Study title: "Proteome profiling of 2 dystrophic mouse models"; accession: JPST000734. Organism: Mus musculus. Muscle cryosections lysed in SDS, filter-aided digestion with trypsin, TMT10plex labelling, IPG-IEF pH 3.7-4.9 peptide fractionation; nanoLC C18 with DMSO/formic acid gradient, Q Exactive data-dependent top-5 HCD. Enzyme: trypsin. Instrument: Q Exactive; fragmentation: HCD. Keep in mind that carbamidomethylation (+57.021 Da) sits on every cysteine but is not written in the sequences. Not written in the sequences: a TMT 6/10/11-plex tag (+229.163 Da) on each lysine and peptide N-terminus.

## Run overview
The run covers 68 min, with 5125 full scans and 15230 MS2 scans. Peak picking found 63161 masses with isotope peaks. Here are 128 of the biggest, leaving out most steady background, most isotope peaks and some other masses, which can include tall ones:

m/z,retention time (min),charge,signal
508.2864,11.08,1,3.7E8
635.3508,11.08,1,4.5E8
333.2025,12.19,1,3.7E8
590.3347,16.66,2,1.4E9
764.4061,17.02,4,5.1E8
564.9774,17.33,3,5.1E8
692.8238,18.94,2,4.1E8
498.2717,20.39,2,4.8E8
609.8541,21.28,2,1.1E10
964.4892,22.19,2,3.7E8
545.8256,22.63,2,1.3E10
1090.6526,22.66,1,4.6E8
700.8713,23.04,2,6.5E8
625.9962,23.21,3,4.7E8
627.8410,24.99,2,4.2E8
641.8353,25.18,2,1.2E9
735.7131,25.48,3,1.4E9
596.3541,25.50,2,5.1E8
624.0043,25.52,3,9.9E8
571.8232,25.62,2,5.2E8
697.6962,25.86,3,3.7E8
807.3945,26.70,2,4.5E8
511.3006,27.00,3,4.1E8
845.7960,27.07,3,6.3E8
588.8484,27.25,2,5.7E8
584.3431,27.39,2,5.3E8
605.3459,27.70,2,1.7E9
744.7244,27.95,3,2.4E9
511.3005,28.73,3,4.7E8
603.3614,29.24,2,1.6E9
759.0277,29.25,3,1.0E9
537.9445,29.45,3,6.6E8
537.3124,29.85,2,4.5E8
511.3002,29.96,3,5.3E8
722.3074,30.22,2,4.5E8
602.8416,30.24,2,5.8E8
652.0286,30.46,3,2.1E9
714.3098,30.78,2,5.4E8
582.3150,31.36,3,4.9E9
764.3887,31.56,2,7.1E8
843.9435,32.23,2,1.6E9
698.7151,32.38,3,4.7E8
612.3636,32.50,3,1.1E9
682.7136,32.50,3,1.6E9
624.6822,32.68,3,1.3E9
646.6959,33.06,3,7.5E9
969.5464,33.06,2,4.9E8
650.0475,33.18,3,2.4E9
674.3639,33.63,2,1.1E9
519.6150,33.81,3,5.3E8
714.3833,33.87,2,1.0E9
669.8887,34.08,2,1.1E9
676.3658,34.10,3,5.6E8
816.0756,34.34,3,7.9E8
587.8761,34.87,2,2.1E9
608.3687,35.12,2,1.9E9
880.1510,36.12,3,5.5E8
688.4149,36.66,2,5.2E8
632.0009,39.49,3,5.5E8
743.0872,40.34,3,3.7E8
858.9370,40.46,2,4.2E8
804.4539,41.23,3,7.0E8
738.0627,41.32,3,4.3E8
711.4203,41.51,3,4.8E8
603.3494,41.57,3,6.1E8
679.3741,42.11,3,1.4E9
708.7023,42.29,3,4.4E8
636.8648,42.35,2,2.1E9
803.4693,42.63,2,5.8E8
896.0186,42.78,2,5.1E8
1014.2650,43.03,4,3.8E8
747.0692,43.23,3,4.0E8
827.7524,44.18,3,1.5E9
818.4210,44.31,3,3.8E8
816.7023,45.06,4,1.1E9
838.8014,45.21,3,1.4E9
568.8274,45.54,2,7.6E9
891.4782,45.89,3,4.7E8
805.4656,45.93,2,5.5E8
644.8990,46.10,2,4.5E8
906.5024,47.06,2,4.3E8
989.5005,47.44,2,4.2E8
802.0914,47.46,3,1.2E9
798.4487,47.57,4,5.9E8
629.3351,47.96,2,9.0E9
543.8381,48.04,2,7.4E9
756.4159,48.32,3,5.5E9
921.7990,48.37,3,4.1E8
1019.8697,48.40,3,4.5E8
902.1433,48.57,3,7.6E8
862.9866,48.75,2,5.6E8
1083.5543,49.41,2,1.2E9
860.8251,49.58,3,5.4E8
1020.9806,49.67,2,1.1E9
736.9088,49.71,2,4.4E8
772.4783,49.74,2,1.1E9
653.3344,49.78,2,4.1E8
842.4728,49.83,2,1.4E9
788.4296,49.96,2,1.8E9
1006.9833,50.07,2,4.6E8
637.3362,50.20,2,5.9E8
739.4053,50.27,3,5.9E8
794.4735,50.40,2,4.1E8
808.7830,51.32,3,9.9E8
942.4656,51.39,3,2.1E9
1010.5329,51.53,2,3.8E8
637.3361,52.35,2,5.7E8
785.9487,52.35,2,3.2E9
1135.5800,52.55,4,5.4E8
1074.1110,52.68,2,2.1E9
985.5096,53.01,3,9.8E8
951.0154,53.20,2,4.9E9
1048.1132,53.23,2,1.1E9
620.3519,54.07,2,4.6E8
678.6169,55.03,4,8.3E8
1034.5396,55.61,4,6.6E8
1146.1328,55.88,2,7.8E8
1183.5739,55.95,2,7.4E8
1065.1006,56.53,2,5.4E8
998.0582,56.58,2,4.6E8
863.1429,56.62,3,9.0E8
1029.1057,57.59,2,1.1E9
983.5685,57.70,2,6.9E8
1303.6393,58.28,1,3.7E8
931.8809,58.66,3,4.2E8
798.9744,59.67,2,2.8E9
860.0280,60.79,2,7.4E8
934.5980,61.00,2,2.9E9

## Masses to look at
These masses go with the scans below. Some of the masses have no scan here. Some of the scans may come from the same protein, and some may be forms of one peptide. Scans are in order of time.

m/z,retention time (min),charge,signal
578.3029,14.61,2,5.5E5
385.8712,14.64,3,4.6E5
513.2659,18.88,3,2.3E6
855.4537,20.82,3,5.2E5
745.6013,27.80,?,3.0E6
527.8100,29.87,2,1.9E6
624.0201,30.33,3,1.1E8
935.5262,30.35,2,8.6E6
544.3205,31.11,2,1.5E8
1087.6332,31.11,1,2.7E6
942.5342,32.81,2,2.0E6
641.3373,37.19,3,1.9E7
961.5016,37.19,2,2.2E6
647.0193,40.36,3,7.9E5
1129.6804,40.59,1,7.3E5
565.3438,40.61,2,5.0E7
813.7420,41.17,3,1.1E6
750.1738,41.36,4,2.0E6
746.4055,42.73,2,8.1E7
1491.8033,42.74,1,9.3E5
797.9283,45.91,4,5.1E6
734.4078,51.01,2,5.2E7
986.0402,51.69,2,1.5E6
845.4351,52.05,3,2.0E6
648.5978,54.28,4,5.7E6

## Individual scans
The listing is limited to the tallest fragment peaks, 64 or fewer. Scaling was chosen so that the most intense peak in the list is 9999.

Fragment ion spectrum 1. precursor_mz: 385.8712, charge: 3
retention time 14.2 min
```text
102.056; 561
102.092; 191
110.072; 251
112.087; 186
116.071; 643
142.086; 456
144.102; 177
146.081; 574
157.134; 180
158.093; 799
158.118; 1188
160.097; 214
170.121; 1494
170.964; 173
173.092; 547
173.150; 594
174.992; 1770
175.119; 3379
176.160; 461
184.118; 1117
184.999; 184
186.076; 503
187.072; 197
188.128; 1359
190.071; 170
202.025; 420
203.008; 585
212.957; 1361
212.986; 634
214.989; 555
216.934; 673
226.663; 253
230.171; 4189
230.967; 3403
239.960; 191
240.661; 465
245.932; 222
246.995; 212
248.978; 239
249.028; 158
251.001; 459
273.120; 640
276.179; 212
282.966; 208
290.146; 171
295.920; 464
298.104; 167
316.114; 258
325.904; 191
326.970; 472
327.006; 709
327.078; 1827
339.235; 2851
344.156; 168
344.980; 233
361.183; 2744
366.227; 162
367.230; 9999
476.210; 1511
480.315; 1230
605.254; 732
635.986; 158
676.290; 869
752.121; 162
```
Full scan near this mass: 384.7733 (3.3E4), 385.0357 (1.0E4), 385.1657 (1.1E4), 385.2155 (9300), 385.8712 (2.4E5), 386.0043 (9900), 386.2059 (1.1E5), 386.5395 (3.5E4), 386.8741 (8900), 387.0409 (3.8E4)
Peptide call: HIAEDADR 0.99
Interpreted peaks:
b1: 367.23
cleaved tag: 230.17
y1: 175.12
a1: 339.24
y3: 361.18
y4: 476.21
b2: 480.32
b1 2+: 184.12
y6: 676.29
y1-NH3: 158.09
y5: 605.25
y2-NH3: 273.12
Imm-E: 102.06
b2 2+: 240.66
int(AED): 316.11
Imm-H: 110.07
b3 2+: 276.18
int(DA): 187.07
Imm-R-NH3: 112.09
y2: 290.15
y3-NH3: 344.16
int(AED-H2O): 298.10

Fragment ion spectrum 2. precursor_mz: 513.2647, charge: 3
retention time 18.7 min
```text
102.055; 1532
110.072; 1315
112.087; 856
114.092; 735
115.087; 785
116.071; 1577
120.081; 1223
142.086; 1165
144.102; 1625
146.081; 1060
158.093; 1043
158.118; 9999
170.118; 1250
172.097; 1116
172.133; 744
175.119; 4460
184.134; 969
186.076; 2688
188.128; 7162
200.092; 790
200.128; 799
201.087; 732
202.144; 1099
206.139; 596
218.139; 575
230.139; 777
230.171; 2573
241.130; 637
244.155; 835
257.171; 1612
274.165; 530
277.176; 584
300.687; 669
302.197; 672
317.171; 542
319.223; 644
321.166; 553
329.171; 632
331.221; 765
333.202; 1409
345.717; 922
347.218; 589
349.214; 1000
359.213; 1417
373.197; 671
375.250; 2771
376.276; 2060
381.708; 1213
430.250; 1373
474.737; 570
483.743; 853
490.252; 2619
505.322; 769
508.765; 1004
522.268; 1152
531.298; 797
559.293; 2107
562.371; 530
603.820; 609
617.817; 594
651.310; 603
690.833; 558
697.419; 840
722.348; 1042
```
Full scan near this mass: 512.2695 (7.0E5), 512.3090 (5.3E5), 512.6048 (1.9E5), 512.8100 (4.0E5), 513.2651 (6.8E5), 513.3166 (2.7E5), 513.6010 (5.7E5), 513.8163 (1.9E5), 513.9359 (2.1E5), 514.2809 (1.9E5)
Peptide call: EAETRAEFAER 0.99
Interpreted peaks:
y1: 175.12
y8 2+: 490.25
cleaved tag: 230.17
b3: 559.29
Imm-E: 102.06
b1: 359.21
b2: 430.25
Imm-F: 120.08
y4: 522.27
y1-NH3: 158.09
y6: 722.35
b7 2+: 508.77
Imm-R-NH3: 112.09
a3: 531.30
a1: 331.22
y5: 651.31
b9 2+: 617.82

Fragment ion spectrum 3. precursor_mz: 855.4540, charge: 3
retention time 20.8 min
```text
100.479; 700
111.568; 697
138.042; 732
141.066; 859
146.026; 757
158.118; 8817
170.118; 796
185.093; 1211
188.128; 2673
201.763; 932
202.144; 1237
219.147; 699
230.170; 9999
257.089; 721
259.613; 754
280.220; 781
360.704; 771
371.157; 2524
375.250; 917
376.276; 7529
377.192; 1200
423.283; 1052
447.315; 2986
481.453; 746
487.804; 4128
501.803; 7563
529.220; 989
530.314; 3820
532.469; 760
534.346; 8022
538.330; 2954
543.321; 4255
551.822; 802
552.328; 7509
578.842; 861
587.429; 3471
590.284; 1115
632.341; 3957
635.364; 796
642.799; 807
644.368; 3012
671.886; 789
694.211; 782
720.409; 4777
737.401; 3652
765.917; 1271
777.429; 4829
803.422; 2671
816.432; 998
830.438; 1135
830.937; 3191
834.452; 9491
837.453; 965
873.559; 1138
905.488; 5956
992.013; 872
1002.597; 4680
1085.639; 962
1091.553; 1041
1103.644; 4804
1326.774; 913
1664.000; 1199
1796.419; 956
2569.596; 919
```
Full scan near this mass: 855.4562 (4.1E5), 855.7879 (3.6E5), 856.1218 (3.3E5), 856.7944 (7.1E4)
Peptide call: KAGGTETPSAN(deam)GEAGGGESAK 0.98
Interpreted peaks:
cleaved tag: 230.17
y7: 834.45
y3: 534.35
b6 2+: 501.80
y1: 376.28
b7 2+: 552.33
y8: 905.49
y6: 777.43
b7: 1103.64
y5: 720.41
b6: 1002.60
b7-H2O 2+: 543.32
b11 2+: 737.40
b1: 587.43
b9 2+: 644.37
y2: 447.32
int(PSAN(deam)): 371.16
b12 2+: 765.92
int(PS): 185.09
b5: 873.56
b13 2+: 830.44
y10: 1091.55
y7-H2O: 816.43
b7-H2O: 1085.64
b9-H2O 2+: 635.36
y5 2+: 360.70

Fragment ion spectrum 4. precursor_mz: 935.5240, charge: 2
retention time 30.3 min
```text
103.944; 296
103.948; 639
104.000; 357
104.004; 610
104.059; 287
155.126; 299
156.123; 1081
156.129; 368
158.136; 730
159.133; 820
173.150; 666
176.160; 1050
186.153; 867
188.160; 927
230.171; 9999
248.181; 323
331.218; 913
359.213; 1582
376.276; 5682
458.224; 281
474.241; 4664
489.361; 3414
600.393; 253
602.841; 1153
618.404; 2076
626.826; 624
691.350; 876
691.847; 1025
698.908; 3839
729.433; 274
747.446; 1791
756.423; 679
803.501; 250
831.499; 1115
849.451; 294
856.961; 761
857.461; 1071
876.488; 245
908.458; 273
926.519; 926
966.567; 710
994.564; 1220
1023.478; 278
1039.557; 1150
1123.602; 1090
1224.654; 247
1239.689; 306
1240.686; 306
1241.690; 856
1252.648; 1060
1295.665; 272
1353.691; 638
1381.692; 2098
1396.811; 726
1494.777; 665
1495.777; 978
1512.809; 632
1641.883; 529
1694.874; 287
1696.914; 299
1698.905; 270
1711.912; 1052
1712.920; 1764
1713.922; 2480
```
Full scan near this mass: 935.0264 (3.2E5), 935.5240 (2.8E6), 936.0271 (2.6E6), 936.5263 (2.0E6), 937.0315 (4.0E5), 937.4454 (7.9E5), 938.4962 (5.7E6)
Peptide call: EDKYEEEIK 0.99
Interpreted peaks:
cleaved tag: 230.17
y1: 376.28
b2: 474.24
y7 2+: 698.91
y2: 489.36
b7: 1381.69
y3: 618.40
y4: 747.45
b1: 359.21
b4: 994.56
y6: 1039.56
b3: 831.50
b5: 1123.60
b6: 1252.65
b7 2+ M+1: 691.85
b8 M+1: 1495.78
p-H2O 2+: 926.52
a1: 331.22
b7 2+: 691.35
y7: 1396.81
a4: 966.57
y8 2+: 756.42
b8: 1494.78
a7: 1353.69
b6 2+: 626.83
y4-H2O: 729.43
y3-H2O: 600.39
a3: 803.50
a6: 1224.65
y5: 876.49

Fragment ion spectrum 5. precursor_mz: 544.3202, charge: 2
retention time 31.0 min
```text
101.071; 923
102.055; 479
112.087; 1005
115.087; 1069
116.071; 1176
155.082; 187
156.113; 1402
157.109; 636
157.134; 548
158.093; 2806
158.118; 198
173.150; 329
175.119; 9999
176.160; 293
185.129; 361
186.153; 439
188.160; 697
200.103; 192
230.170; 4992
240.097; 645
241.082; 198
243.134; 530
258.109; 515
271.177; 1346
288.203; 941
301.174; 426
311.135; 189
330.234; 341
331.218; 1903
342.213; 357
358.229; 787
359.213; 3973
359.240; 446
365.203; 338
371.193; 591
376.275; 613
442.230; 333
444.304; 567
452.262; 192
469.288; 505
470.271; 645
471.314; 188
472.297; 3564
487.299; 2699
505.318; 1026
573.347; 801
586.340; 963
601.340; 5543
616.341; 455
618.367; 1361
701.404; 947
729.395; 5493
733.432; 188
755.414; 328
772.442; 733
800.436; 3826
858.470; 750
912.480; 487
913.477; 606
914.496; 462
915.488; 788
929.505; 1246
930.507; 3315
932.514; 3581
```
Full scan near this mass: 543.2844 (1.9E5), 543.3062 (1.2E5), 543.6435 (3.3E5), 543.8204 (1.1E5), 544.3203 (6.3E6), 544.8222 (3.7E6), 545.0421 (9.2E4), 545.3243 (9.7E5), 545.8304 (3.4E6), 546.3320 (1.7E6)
Peptide call: ELEQALR 0.98
Interpreted peaks:
y1: 175.12
b3: 601.34
b4: 729.40
cleaved tag: 230.17
b1: 359.21
b5: 800.44
b2: 472.30
y1-NH3: 158.09
y4: 487.30
a1: 331.22
y2-NH3: 271.18
Imm-R-NH3: 112.09
a4: 701.40
y2: 288.20
Imm-Q: 101.07
a3: 573.35
a5: 772.44
int(EQ-H2O): 240.10
y4-NH3: 470.27
y1-H2O: 157.11
int(LEQ): 371.19
a2: 444.30
int(AL-CO): 157.13
int(LE): 243.13
int(EQ): 258.11
y4-H2O: 469.29
Imm-E: 102.06
y5: 616.34
y3: 359.24
int(AL): 185.13
y3-NH3: 342.21
int(LEQA): 442.23
int(QA): 200.10

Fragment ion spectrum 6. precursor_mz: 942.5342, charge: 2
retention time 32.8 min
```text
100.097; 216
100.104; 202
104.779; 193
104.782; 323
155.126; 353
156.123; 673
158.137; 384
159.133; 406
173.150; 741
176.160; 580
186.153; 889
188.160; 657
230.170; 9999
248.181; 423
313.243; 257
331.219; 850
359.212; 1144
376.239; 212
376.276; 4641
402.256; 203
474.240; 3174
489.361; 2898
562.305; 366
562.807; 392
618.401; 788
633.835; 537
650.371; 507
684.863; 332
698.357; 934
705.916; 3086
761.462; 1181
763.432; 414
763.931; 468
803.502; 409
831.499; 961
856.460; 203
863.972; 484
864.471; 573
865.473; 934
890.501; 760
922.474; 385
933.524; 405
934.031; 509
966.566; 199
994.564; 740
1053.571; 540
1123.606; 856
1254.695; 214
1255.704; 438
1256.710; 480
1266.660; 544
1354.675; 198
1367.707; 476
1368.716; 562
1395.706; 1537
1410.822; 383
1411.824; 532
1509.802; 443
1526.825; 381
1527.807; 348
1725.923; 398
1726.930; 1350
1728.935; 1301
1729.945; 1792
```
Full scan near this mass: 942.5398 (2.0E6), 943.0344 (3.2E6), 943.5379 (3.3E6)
Against scan 4, this peptide measures about 14.02 Da heavier. The peaks in common include scan 4's b1, b2, b3, b4, b5, y1, y2 and y3. Moved by the same mass, divided by the ion's charge: scan 4's b6 to 1266.66, b6 2+ to 633.84, b7 to 1395.71, b7 2+ to 698.36, y4 to 761.46.
Peptide call: EDKYEE(me)EIK 0.90
Interpreted peaks:
cleaved tag: 230.17
y1: 376.28
b2: 474.24
y7 2+: 705.92
y2: 489.36
b7: 1395.71
y4: 761.46
b1: 359.21
b3: 831.50
b7 2+: 698.36
b5: 1123.61
a1: 331.22
y3: 618.40
y5: 890.50
b4: 994.56
a7 M+1: 1368.72
b6: 1266.66
y6: 1053.57
b6 2+: 633.84
y7 M+1: 1411.82
p-H2O 2+ M+1: 934.03
int(KYE): 650.37
a7: 1367.71
y8 2+ M+1: 763.93
y8 2+: 763.43
a3: 803.50
p-H2O 2+: 933.52
b5 2+ M+1: 562.81
y7: 1410.82
b5 2+: 562.31
a4: 966.57

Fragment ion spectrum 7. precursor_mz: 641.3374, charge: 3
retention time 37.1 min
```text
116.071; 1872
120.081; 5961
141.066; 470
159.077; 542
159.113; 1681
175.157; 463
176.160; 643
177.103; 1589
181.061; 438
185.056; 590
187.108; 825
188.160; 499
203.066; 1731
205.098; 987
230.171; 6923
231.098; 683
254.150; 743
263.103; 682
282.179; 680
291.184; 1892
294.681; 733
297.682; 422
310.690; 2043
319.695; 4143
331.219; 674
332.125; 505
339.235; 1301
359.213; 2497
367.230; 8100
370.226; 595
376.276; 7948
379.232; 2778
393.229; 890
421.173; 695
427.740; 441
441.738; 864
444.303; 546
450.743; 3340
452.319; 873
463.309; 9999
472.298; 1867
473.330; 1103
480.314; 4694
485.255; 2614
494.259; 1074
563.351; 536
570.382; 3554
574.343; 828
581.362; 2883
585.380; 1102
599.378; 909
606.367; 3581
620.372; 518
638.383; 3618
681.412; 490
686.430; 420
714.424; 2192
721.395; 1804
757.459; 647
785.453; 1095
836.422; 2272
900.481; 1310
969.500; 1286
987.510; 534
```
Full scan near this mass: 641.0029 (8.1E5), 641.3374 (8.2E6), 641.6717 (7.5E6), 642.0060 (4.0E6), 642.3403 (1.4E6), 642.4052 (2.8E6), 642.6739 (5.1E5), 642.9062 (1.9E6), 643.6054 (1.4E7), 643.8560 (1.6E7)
Peptide call: HITGFDSVDDE(me)SK 0.85; HITGFDSVDD(me)ESK 0.05
Too few site-determining ions to place the modification firmly.
Interpreted peaks for the leading candidate:
y2: 463.31
b1: 367.23
y1: 376.28
cleaved tag: 230.17
Imm-F: 120.08
b2: 480.31
b4 2+: 319.70
b4: 638.38
y3: 606.37
b6 2+: 450.74
b3: 581.36
b7-H2O 2+: 485.26
y5: 836.42
b4-H2O 2+: 310.69
b3 2+: 291.18
y4: 721.40
int(DS): 203.07
int(SV-CO): 159.11
int(GF-CO): 177.10
b6: 900.48
a1: 339.24
b7-H2O: 969.50
b5: 785.45
b7 2+: 494.26
int(GF): 205.10
b5 2+: 393.23
a2: 452.32
b6-H2O 2+: 441.74
int(SV): 187.11
y3-H2O 2+: 294.68
int(TGFD): 421.17
int(E(me)S): 231.10
int(FD): 263.10
b3-H2O 2+: 282.18
a5: 757.46
int(DS-H2O): 185.06
int(TG): 159.08
b3-H2O: 563.35
b7: 987.51
b4-H2O: 620.37
int(TG-H2O): 141.07

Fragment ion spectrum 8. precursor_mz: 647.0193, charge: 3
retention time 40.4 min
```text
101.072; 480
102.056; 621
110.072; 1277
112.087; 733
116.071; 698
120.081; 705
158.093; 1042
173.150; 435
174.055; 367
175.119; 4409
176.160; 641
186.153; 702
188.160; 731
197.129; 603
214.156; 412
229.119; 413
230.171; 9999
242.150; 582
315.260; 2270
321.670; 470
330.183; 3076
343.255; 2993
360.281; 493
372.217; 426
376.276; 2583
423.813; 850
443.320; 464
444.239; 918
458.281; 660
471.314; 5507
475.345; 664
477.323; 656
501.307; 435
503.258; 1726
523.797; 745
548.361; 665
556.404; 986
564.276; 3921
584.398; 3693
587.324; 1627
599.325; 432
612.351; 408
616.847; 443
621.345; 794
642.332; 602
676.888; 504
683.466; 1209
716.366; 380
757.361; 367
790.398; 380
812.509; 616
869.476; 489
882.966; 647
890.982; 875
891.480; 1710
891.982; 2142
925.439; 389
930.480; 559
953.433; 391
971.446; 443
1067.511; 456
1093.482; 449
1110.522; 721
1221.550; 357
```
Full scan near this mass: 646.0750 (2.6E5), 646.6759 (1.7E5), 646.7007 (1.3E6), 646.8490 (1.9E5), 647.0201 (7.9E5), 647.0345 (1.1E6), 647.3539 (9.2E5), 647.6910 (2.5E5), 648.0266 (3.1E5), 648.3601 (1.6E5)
Peptide call: IQLVEE(-h2o)ELDRAQER 0.45; IQLVEEE(-h2o)LDRAQER 0.45
Too few site-determining ions to place the modification firmly.
Interpreted peaks for the leading candidate:
cleaved tag: 230.17
b2: 471.31
y1: 175.12
y9 2+: 564.28
b3: 584.40
y5 2+: 330.18
b1: 343.26
a1: 315.26
y4: 503.26
b4: 683.47
y1-NH3: 158.09
a3: 556.40
y7 2+: 444.24
Imm-R-NH3: 112.09
y9-NH3: 1110.52
b13 2+: 882.97
Imm-E: 102.06
b5: 812.51
y5-NH3: 642.33
int(QL): 242.15
Imm-Q: 101.07
y5-NH3 2+: 321.67
a2: 443.32
int(VE): 229.12
int(QL-CO): 214.16
y13-NH3 2+: 790.40
y6-NH3: 757.36

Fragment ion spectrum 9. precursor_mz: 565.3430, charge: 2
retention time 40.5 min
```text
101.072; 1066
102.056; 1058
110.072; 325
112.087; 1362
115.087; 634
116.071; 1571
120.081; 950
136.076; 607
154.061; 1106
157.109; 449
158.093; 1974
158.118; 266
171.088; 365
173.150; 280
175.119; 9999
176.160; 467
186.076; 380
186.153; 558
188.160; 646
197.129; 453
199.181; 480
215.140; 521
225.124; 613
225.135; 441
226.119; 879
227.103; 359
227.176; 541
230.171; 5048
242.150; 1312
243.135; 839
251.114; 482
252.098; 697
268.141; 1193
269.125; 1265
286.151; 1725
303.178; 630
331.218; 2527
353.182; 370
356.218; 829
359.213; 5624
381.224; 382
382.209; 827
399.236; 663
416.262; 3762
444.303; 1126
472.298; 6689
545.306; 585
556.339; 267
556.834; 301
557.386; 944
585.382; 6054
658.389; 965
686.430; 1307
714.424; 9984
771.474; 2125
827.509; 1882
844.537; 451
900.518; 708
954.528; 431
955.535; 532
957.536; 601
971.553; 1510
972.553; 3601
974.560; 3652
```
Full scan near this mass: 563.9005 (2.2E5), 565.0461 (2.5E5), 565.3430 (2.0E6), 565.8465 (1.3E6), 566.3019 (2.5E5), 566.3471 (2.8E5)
Peptide call: ELLELQR 0.99
Interpreted peaks:
y1: 175.12
b4: 714.42
b2: 472.30
b3: 585.38
b1: 359.21
cleaved tag: 230.17
y3: 416.26
a1: 331.22
y6: 771.47
y1-NH3: 158.09
b5: 827.51
y2-NH3: 286.15
Imm-R-NH3: 112.09
int(LQ): 242.15
a4: 686.43
a2: 444.30
Imm-Q: 101.07
Imm-E: 102.06
y5: 658.39
a3: 557.39
int(LE): 243.14
int(LLE): 356.22
y3-NH3: 399.24
y2: 303.18
int(LE-H2O): 225.12
y4: 545.31
int(LL): 227.18
int(LE-CO): 215.14
int(LL-CO): 199.18
y1-H2O: 157.11
p-NH3 2+: 556.83
p-H2O 2+: 556.34

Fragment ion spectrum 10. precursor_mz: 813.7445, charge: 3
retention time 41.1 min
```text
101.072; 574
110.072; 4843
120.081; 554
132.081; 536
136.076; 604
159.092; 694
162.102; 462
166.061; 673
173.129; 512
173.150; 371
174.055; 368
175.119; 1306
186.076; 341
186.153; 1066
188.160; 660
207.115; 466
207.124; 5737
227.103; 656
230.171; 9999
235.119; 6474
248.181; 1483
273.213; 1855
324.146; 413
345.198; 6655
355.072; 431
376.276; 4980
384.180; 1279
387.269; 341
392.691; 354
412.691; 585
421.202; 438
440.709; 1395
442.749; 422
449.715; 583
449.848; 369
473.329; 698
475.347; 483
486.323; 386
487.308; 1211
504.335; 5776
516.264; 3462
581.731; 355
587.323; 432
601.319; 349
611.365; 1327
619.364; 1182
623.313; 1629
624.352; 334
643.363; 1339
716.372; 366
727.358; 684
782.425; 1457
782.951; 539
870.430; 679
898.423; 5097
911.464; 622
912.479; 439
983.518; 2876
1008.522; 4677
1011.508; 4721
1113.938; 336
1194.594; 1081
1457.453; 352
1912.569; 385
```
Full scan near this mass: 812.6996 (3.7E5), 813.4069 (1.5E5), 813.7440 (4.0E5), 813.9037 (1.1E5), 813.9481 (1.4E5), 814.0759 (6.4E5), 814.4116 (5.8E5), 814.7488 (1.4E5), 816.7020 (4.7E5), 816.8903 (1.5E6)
Peptide call: N(deam)GNPNGGGLPHWPEYDQK 0.98
Interpreted peaks:
cleaved tag: 230.17
b1: 345.20
int(PH): 235.12
y2: 504.34
int(PH-CO): 207.12
b8: 898.42
y1: 376.28
Imm-H: 110.07
b9: 1011.51
y6: 1008.52
b3: 516.26
a9: 983.52
b11 2+: 623.31
y4: 782.43
y2-NH3: 487.31
y3: 619.36
y7: 1194.59
Imm-W: 159.09
b5: 727.36
a8: 870.43
int(PE): 227.10
y5: 911.46
Imm-Y: 136.08
Imm-Q: 101.07
int(PHW): 421.20
int(HW): 324.15
y2-H2O: 486.32

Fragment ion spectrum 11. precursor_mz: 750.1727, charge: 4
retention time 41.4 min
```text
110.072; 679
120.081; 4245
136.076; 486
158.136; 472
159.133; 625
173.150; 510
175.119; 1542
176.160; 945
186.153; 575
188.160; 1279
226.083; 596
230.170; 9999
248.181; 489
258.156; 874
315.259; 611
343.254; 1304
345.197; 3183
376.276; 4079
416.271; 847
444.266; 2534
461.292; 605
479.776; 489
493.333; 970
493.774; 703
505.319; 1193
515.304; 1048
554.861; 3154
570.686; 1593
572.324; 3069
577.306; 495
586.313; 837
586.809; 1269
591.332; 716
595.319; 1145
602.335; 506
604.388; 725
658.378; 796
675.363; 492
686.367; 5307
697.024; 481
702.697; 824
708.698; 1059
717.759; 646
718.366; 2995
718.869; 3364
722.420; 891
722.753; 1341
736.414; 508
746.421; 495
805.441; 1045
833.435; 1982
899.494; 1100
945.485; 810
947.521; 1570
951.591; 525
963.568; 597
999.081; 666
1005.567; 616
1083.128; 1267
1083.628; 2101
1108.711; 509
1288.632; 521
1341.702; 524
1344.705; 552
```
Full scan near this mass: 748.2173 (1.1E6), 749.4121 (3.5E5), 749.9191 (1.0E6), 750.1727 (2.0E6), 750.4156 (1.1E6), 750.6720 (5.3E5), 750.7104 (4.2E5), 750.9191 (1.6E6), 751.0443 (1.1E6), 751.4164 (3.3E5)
Peptide call: DVQNFPAATDEKDKFVEK 0.99
Interpreted peaks:
cleaved tag: 230.17
b4: 686.37
Imm-F: 120.08
y1: 376.28
b1: 345.20
y5 2+: 554.86
b3: 572.32
b2: 444.27
y13 2+ M+1: 1083.63
b5: 833.44
y8 3+: 570.69
y13 3+ M+1: 722.75
y13 2+: 1083.13
y2: 505.32
a5: 805.44
y13 3+: 722.42
a2: 416.27
b13 2+: 945.49
y3: 604.39
y11 2+: 999.08
y10 2+: 963.57
b10: 1288.63
y5: 1108.71
int(DEK): 602.34

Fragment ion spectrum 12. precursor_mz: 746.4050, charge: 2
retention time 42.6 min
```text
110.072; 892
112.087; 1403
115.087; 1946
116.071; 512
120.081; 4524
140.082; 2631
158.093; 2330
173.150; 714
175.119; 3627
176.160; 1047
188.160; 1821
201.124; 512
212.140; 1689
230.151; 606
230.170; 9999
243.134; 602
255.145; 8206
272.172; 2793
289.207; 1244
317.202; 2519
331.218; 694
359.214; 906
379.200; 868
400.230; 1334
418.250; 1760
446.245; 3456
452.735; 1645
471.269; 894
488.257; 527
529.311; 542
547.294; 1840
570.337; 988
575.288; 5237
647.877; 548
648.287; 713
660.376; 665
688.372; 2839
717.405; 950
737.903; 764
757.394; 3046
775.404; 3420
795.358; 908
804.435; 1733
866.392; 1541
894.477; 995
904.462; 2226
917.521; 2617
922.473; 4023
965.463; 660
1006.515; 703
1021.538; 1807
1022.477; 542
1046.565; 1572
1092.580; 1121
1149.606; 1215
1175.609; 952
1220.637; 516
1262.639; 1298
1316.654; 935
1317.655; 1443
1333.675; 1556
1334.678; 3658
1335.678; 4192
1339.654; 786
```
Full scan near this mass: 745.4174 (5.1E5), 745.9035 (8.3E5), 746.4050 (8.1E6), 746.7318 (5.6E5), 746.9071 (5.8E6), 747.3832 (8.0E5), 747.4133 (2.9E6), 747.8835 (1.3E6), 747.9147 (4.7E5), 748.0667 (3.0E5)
Peptide call: SEELSFVAGAPR 0.99
Interpreted peaks:
cleaved tag: 230.17
y2-NH3: 255.15
b3: 575.29
Imm-F: 120.08
b6: 922.47
y1: 175.12
b2: 446.25
b5: 775.40
b5-H2O: 757.39
b4: 688.37
y2: 272.17
y9: 917.52
b1: 317.20
y1-NH3: 158.09
b6-H2O: 904.46
a3: 547.29
b7: 1021.54
a2: 418.25
y8: 804.44
y10: 1046.57
Imm-R-NH3: 112.09
y4: 400.23
a1: 289.21
b9: 1149.61
b8: 1092.58
a6: 894.48
y6: 570.34
y11: 1175.61
y7: 717.41
y5: 471.27
a4: 660.38
int(EL): 243.13
b10: 1220.64
int(LS): 201.12

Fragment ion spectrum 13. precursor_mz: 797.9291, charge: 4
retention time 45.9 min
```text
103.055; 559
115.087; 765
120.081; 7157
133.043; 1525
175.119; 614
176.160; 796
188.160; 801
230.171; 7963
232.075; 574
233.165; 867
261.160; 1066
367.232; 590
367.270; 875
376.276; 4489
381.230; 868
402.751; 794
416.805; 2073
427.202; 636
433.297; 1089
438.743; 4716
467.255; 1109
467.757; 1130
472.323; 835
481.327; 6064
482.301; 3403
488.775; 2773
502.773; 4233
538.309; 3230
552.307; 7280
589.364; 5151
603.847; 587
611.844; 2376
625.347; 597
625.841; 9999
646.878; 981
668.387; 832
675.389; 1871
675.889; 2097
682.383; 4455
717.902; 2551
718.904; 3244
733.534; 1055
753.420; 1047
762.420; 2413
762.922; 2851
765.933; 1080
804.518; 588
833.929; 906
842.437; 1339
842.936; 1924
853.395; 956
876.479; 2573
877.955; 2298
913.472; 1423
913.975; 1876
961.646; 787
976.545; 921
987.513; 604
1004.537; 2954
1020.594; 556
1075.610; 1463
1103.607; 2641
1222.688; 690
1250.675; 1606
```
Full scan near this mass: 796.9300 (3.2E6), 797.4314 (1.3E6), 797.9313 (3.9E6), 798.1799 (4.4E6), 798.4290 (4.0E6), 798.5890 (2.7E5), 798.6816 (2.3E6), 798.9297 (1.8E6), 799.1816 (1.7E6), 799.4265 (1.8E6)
Peptide call: VRFEDGAVFLAACSSGDTDEVKK 0.99
Interpreted peaks:
b9 2+: 625.84
cleaved tag: 230.17
b8 2+: 552.31
Imm-F: 120.08
y4 2+: 481.33
y6 2+: 589.36
b5 2+: 438.74
y1: 376.28
b10 2+: 682.38
b7 2+: 502.77
y9 2+: 718.90
b7: 1004.54
y10 2+ M+1: 762.92
b8: 1103.61
b5: 876.48
b11 2+: 717.90
y10 2+: 762.42
y12 2+: 877.96
y8 2+ M+1: 675.89
y3 2+: 416.81
y11 2+ M+1: 842.94
y13 2+ M+1: 913.98
y8 2+: 675.39
b9: 1250.68
Imm-C(cam): 133.04
a8: 1075.61
y13 2+: 913.47
y11 2+: 842.44
b6 2+ M+1: 467.76
b6 2+: 467.26
int(FL): 261.16
y2: 733.53
b12 2+: 753.42
y7 2+: 646.88
a7: 976.55
y11-NH3 2+: 833.93
y2 2+: 367.27
b4 2+: 381.23
int(FL-CO): 233.17
y4-H2O 2+: 472.32
y4: 961.65
b7-NH3: 987.51
int(AC): 232.08

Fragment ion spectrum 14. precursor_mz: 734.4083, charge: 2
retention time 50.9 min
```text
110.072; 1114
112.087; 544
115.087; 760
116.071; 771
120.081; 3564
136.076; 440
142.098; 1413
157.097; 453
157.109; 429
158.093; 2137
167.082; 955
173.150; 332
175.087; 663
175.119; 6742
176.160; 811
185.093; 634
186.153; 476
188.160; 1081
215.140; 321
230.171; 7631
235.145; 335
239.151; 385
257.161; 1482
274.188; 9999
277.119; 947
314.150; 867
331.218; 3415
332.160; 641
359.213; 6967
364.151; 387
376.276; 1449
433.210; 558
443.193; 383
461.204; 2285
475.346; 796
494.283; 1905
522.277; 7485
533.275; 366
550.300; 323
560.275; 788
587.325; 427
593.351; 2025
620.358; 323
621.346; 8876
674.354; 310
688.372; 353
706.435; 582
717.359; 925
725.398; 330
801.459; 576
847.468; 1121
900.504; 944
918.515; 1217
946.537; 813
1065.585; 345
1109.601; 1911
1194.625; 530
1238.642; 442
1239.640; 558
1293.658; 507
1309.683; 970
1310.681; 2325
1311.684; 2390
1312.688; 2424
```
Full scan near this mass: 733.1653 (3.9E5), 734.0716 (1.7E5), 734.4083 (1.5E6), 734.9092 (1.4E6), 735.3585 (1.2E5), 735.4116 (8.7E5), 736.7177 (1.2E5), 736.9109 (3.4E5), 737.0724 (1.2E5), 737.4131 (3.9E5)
Peptide call: EYVLPSFEVR 0.99
Interpreted peaks:
y2: 274.19
b3: 621.35
cleaved tag: 230.17
b2: 522.28
b1: 359.21
y1: 175.12
Imm-F: 120.08
a1: 331.22
int(PSFE): 461.20
y1-NH3: 158.09
a3: 593.35
y9: 1109.60
a2: 494.28
y2-NH3: 257.16
b6: 918.52
y7: 847.47
int(PS-H2O): 167.08
int(FE): 277.12
b6-H2O: 900.50
y6-NH3: 717.36
int(PSF-H2O): 314.15
y8: 946.54
int(PSFEV): 560.28
int(PSF): 332.16
int(PS): 185.09
Imm-R-NH3: 112.09
b8: 1194.63
int(PS-CO): 157.10
Imm-Y: 136.08
y1-H2O: 157.11
int(SFE): 364.15
y4-NH3: 533.28
b7: 1065.59
p-H2O 2+: 725.40
y4: 550.30

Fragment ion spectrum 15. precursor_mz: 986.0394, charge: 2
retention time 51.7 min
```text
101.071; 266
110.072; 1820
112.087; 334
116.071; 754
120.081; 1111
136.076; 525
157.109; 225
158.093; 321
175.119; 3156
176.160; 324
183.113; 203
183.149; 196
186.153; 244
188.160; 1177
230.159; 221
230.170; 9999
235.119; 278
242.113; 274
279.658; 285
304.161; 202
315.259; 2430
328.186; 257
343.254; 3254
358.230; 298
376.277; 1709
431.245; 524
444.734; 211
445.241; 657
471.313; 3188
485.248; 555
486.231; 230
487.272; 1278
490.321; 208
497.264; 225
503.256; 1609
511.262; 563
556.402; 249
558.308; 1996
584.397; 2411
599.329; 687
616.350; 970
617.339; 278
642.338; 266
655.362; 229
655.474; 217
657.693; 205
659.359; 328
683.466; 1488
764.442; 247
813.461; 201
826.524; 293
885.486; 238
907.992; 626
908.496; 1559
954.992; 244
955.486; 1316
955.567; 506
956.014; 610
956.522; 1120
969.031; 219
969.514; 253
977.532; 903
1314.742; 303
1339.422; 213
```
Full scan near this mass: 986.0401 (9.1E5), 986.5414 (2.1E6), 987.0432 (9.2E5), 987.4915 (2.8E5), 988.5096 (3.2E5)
Peptide call: IQLVE(me)EELDRAQER 0.85
Interpreted peaks:
cleaved tag: 230.17
b1: 343.25
b2: 471.31
y1: 175.12
a1: 315.26
b3: 584.40
y4: 503.26
b4: 683.47
p-NH3 2+: 977.53
y4-H2O: 485.25
b6: 955.57
Imm-R-NH3: 112.09
y5: 659.36
y1-NH3: 158.09
b5: 826.52
y5-NH3: 642.34
Imm-Q: 101.07
a3: 556.40
y4-NH3: 486.23
y1-H2O: 157.11
a4: 655.47
y2: 304.16

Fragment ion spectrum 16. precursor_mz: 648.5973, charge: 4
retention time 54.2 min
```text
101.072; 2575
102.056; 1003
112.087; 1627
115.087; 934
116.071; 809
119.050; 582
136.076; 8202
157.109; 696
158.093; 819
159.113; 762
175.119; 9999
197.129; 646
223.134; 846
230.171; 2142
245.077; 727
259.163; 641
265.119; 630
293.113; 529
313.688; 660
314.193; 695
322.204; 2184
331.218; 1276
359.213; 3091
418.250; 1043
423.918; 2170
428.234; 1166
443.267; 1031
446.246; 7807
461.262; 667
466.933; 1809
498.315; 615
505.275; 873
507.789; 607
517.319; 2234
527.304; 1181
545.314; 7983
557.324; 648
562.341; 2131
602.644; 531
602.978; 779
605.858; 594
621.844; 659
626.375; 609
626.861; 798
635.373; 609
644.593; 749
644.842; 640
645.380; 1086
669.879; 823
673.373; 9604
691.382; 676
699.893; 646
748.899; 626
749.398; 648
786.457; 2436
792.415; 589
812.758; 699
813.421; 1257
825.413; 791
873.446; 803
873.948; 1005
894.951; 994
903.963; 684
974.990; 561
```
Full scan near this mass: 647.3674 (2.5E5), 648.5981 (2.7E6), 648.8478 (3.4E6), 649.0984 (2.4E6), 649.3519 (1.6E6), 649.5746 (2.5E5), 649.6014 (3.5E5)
Peptide call: ESVQLYEDEVRELEQALRR 0.99
Interpreted peaks:
y1: 175.12
b4: 673.37
Imm-Y: 136.08
b3: 545.31
b2: 446.25
b1: 359.21
Imm-Q: 101.07
b5: 786.46
a3: 517.32
y5 2+: 322.20
y10 3+: 423.92
cleaved tag: 230.17
y11 3+: 466.93
Imm-R-NH3: 112.09
y2: 331.22
y13-NH3 2+: 813.42
b3-H2O: 527.30
b2-H2O: 428.23
a4: 645.38
a2: 418.25
y7 2+: 443.27
Imm-E: 102.06
y14-NH3 2+: 894.95
y12 3+: 505.28
y1-NH3: 158.09
y10-NH3 2+: 626.86
y14 3+ M+1: 602.98
int(ED): 245.08
y1-H2O: 157.11
y2-NH3: 314.19
y11-NH3 2+: 691.38
y5-NH3 2+: 313.69
y12-NH3 2+ M+1: 749.40
y11 2+: 699.89
int(YE-CO): 265.12
y12-NH3 2+: 748.90
y4-NH3: 498.32
y5-NH3: 626.38
y10 2+: 635.37
y8 2+: 507.79
b14 2+: 974.99
y14 3+: 602.64
int(YE): 293.11

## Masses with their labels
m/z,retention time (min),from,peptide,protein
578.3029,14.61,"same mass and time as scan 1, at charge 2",HIAEDADR,Tpm1
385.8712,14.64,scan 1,HIAEDADR,Tpm1
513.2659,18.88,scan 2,EAETRAEFAER,Tpm1 (or a close relative)
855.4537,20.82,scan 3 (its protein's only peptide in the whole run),KAGGTETPSAN(deam)GEAGGGESAK,Dnajb12 (rests on one peptide)
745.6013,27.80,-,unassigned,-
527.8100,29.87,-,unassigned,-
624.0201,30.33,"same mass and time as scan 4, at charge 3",EDKYEEEIK,Tpm1 (or a close relative)
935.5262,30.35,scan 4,EDKYEEEIK,Tpm1 (or a close relative)
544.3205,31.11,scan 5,ELEQALR,Synm (or a close relative)
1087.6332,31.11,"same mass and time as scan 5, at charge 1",ELEQALR,Synm (or a close relative)
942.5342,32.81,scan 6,EDKYEE(me)EIK,Tpm1 (or a close relative)
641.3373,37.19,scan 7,HITGFDSVDDE(me)SK (site uncertain),Ampd1
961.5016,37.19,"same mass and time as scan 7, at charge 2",HITGFDSVDDE(me)SK (site uncertain),Ampd1
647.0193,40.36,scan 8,IQLVEE(-h2o)ELDRAQER (site uncertain),Tpm1 (or a close relative)
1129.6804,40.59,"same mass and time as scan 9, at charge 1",ELLELQR,Synm
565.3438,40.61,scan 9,ELLELQR,Synm
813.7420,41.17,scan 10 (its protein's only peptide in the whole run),N(deam)GNPNGGGLPHWPEYDQK,Ces1d (rests on one peptide)
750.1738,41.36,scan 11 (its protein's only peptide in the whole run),DVQNFPAATDEKDKFVEK,Diaph1 (rests on one peptide)
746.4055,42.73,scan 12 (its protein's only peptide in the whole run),SEELSFVAGAPR,Itga7 (rests on one peptide)
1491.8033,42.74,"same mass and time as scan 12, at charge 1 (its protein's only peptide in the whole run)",SEELSFVAGAPR,Itga7 (rests on one peptide)
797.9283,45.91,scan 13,VRFEDGAVFLAACSSGDTDEVKK,Ppp1r12b
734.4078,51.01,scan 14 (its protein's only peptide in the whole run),EYVLPSFEVR,C3 (rests on one peptide)
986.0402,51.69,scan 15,IQLVE(me)EELDRAQER,Tpm1 (or a close relative)
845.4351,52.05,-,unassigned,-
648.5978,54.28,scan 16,ESVQLYEDEVRELEQALRR,Synm

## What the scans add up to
- Scans 1, 2, 4, 6, 8 and 15: 4 peptides of Tropomyosin alpha-1 chain (Tpm1, P58771). These scans cover residues 92-105, 153-160, 218-226 and 234-244 of its 284 residues. 3 of the peptides could also come from a close relative.
- Scans 5, 9 and 16: 3 peptides of Synemin (Synm, Q70IV5). These scans cover residues 91-97 and 197-215 of its 1561 residues. 1 of the peptides could also come from a close relative.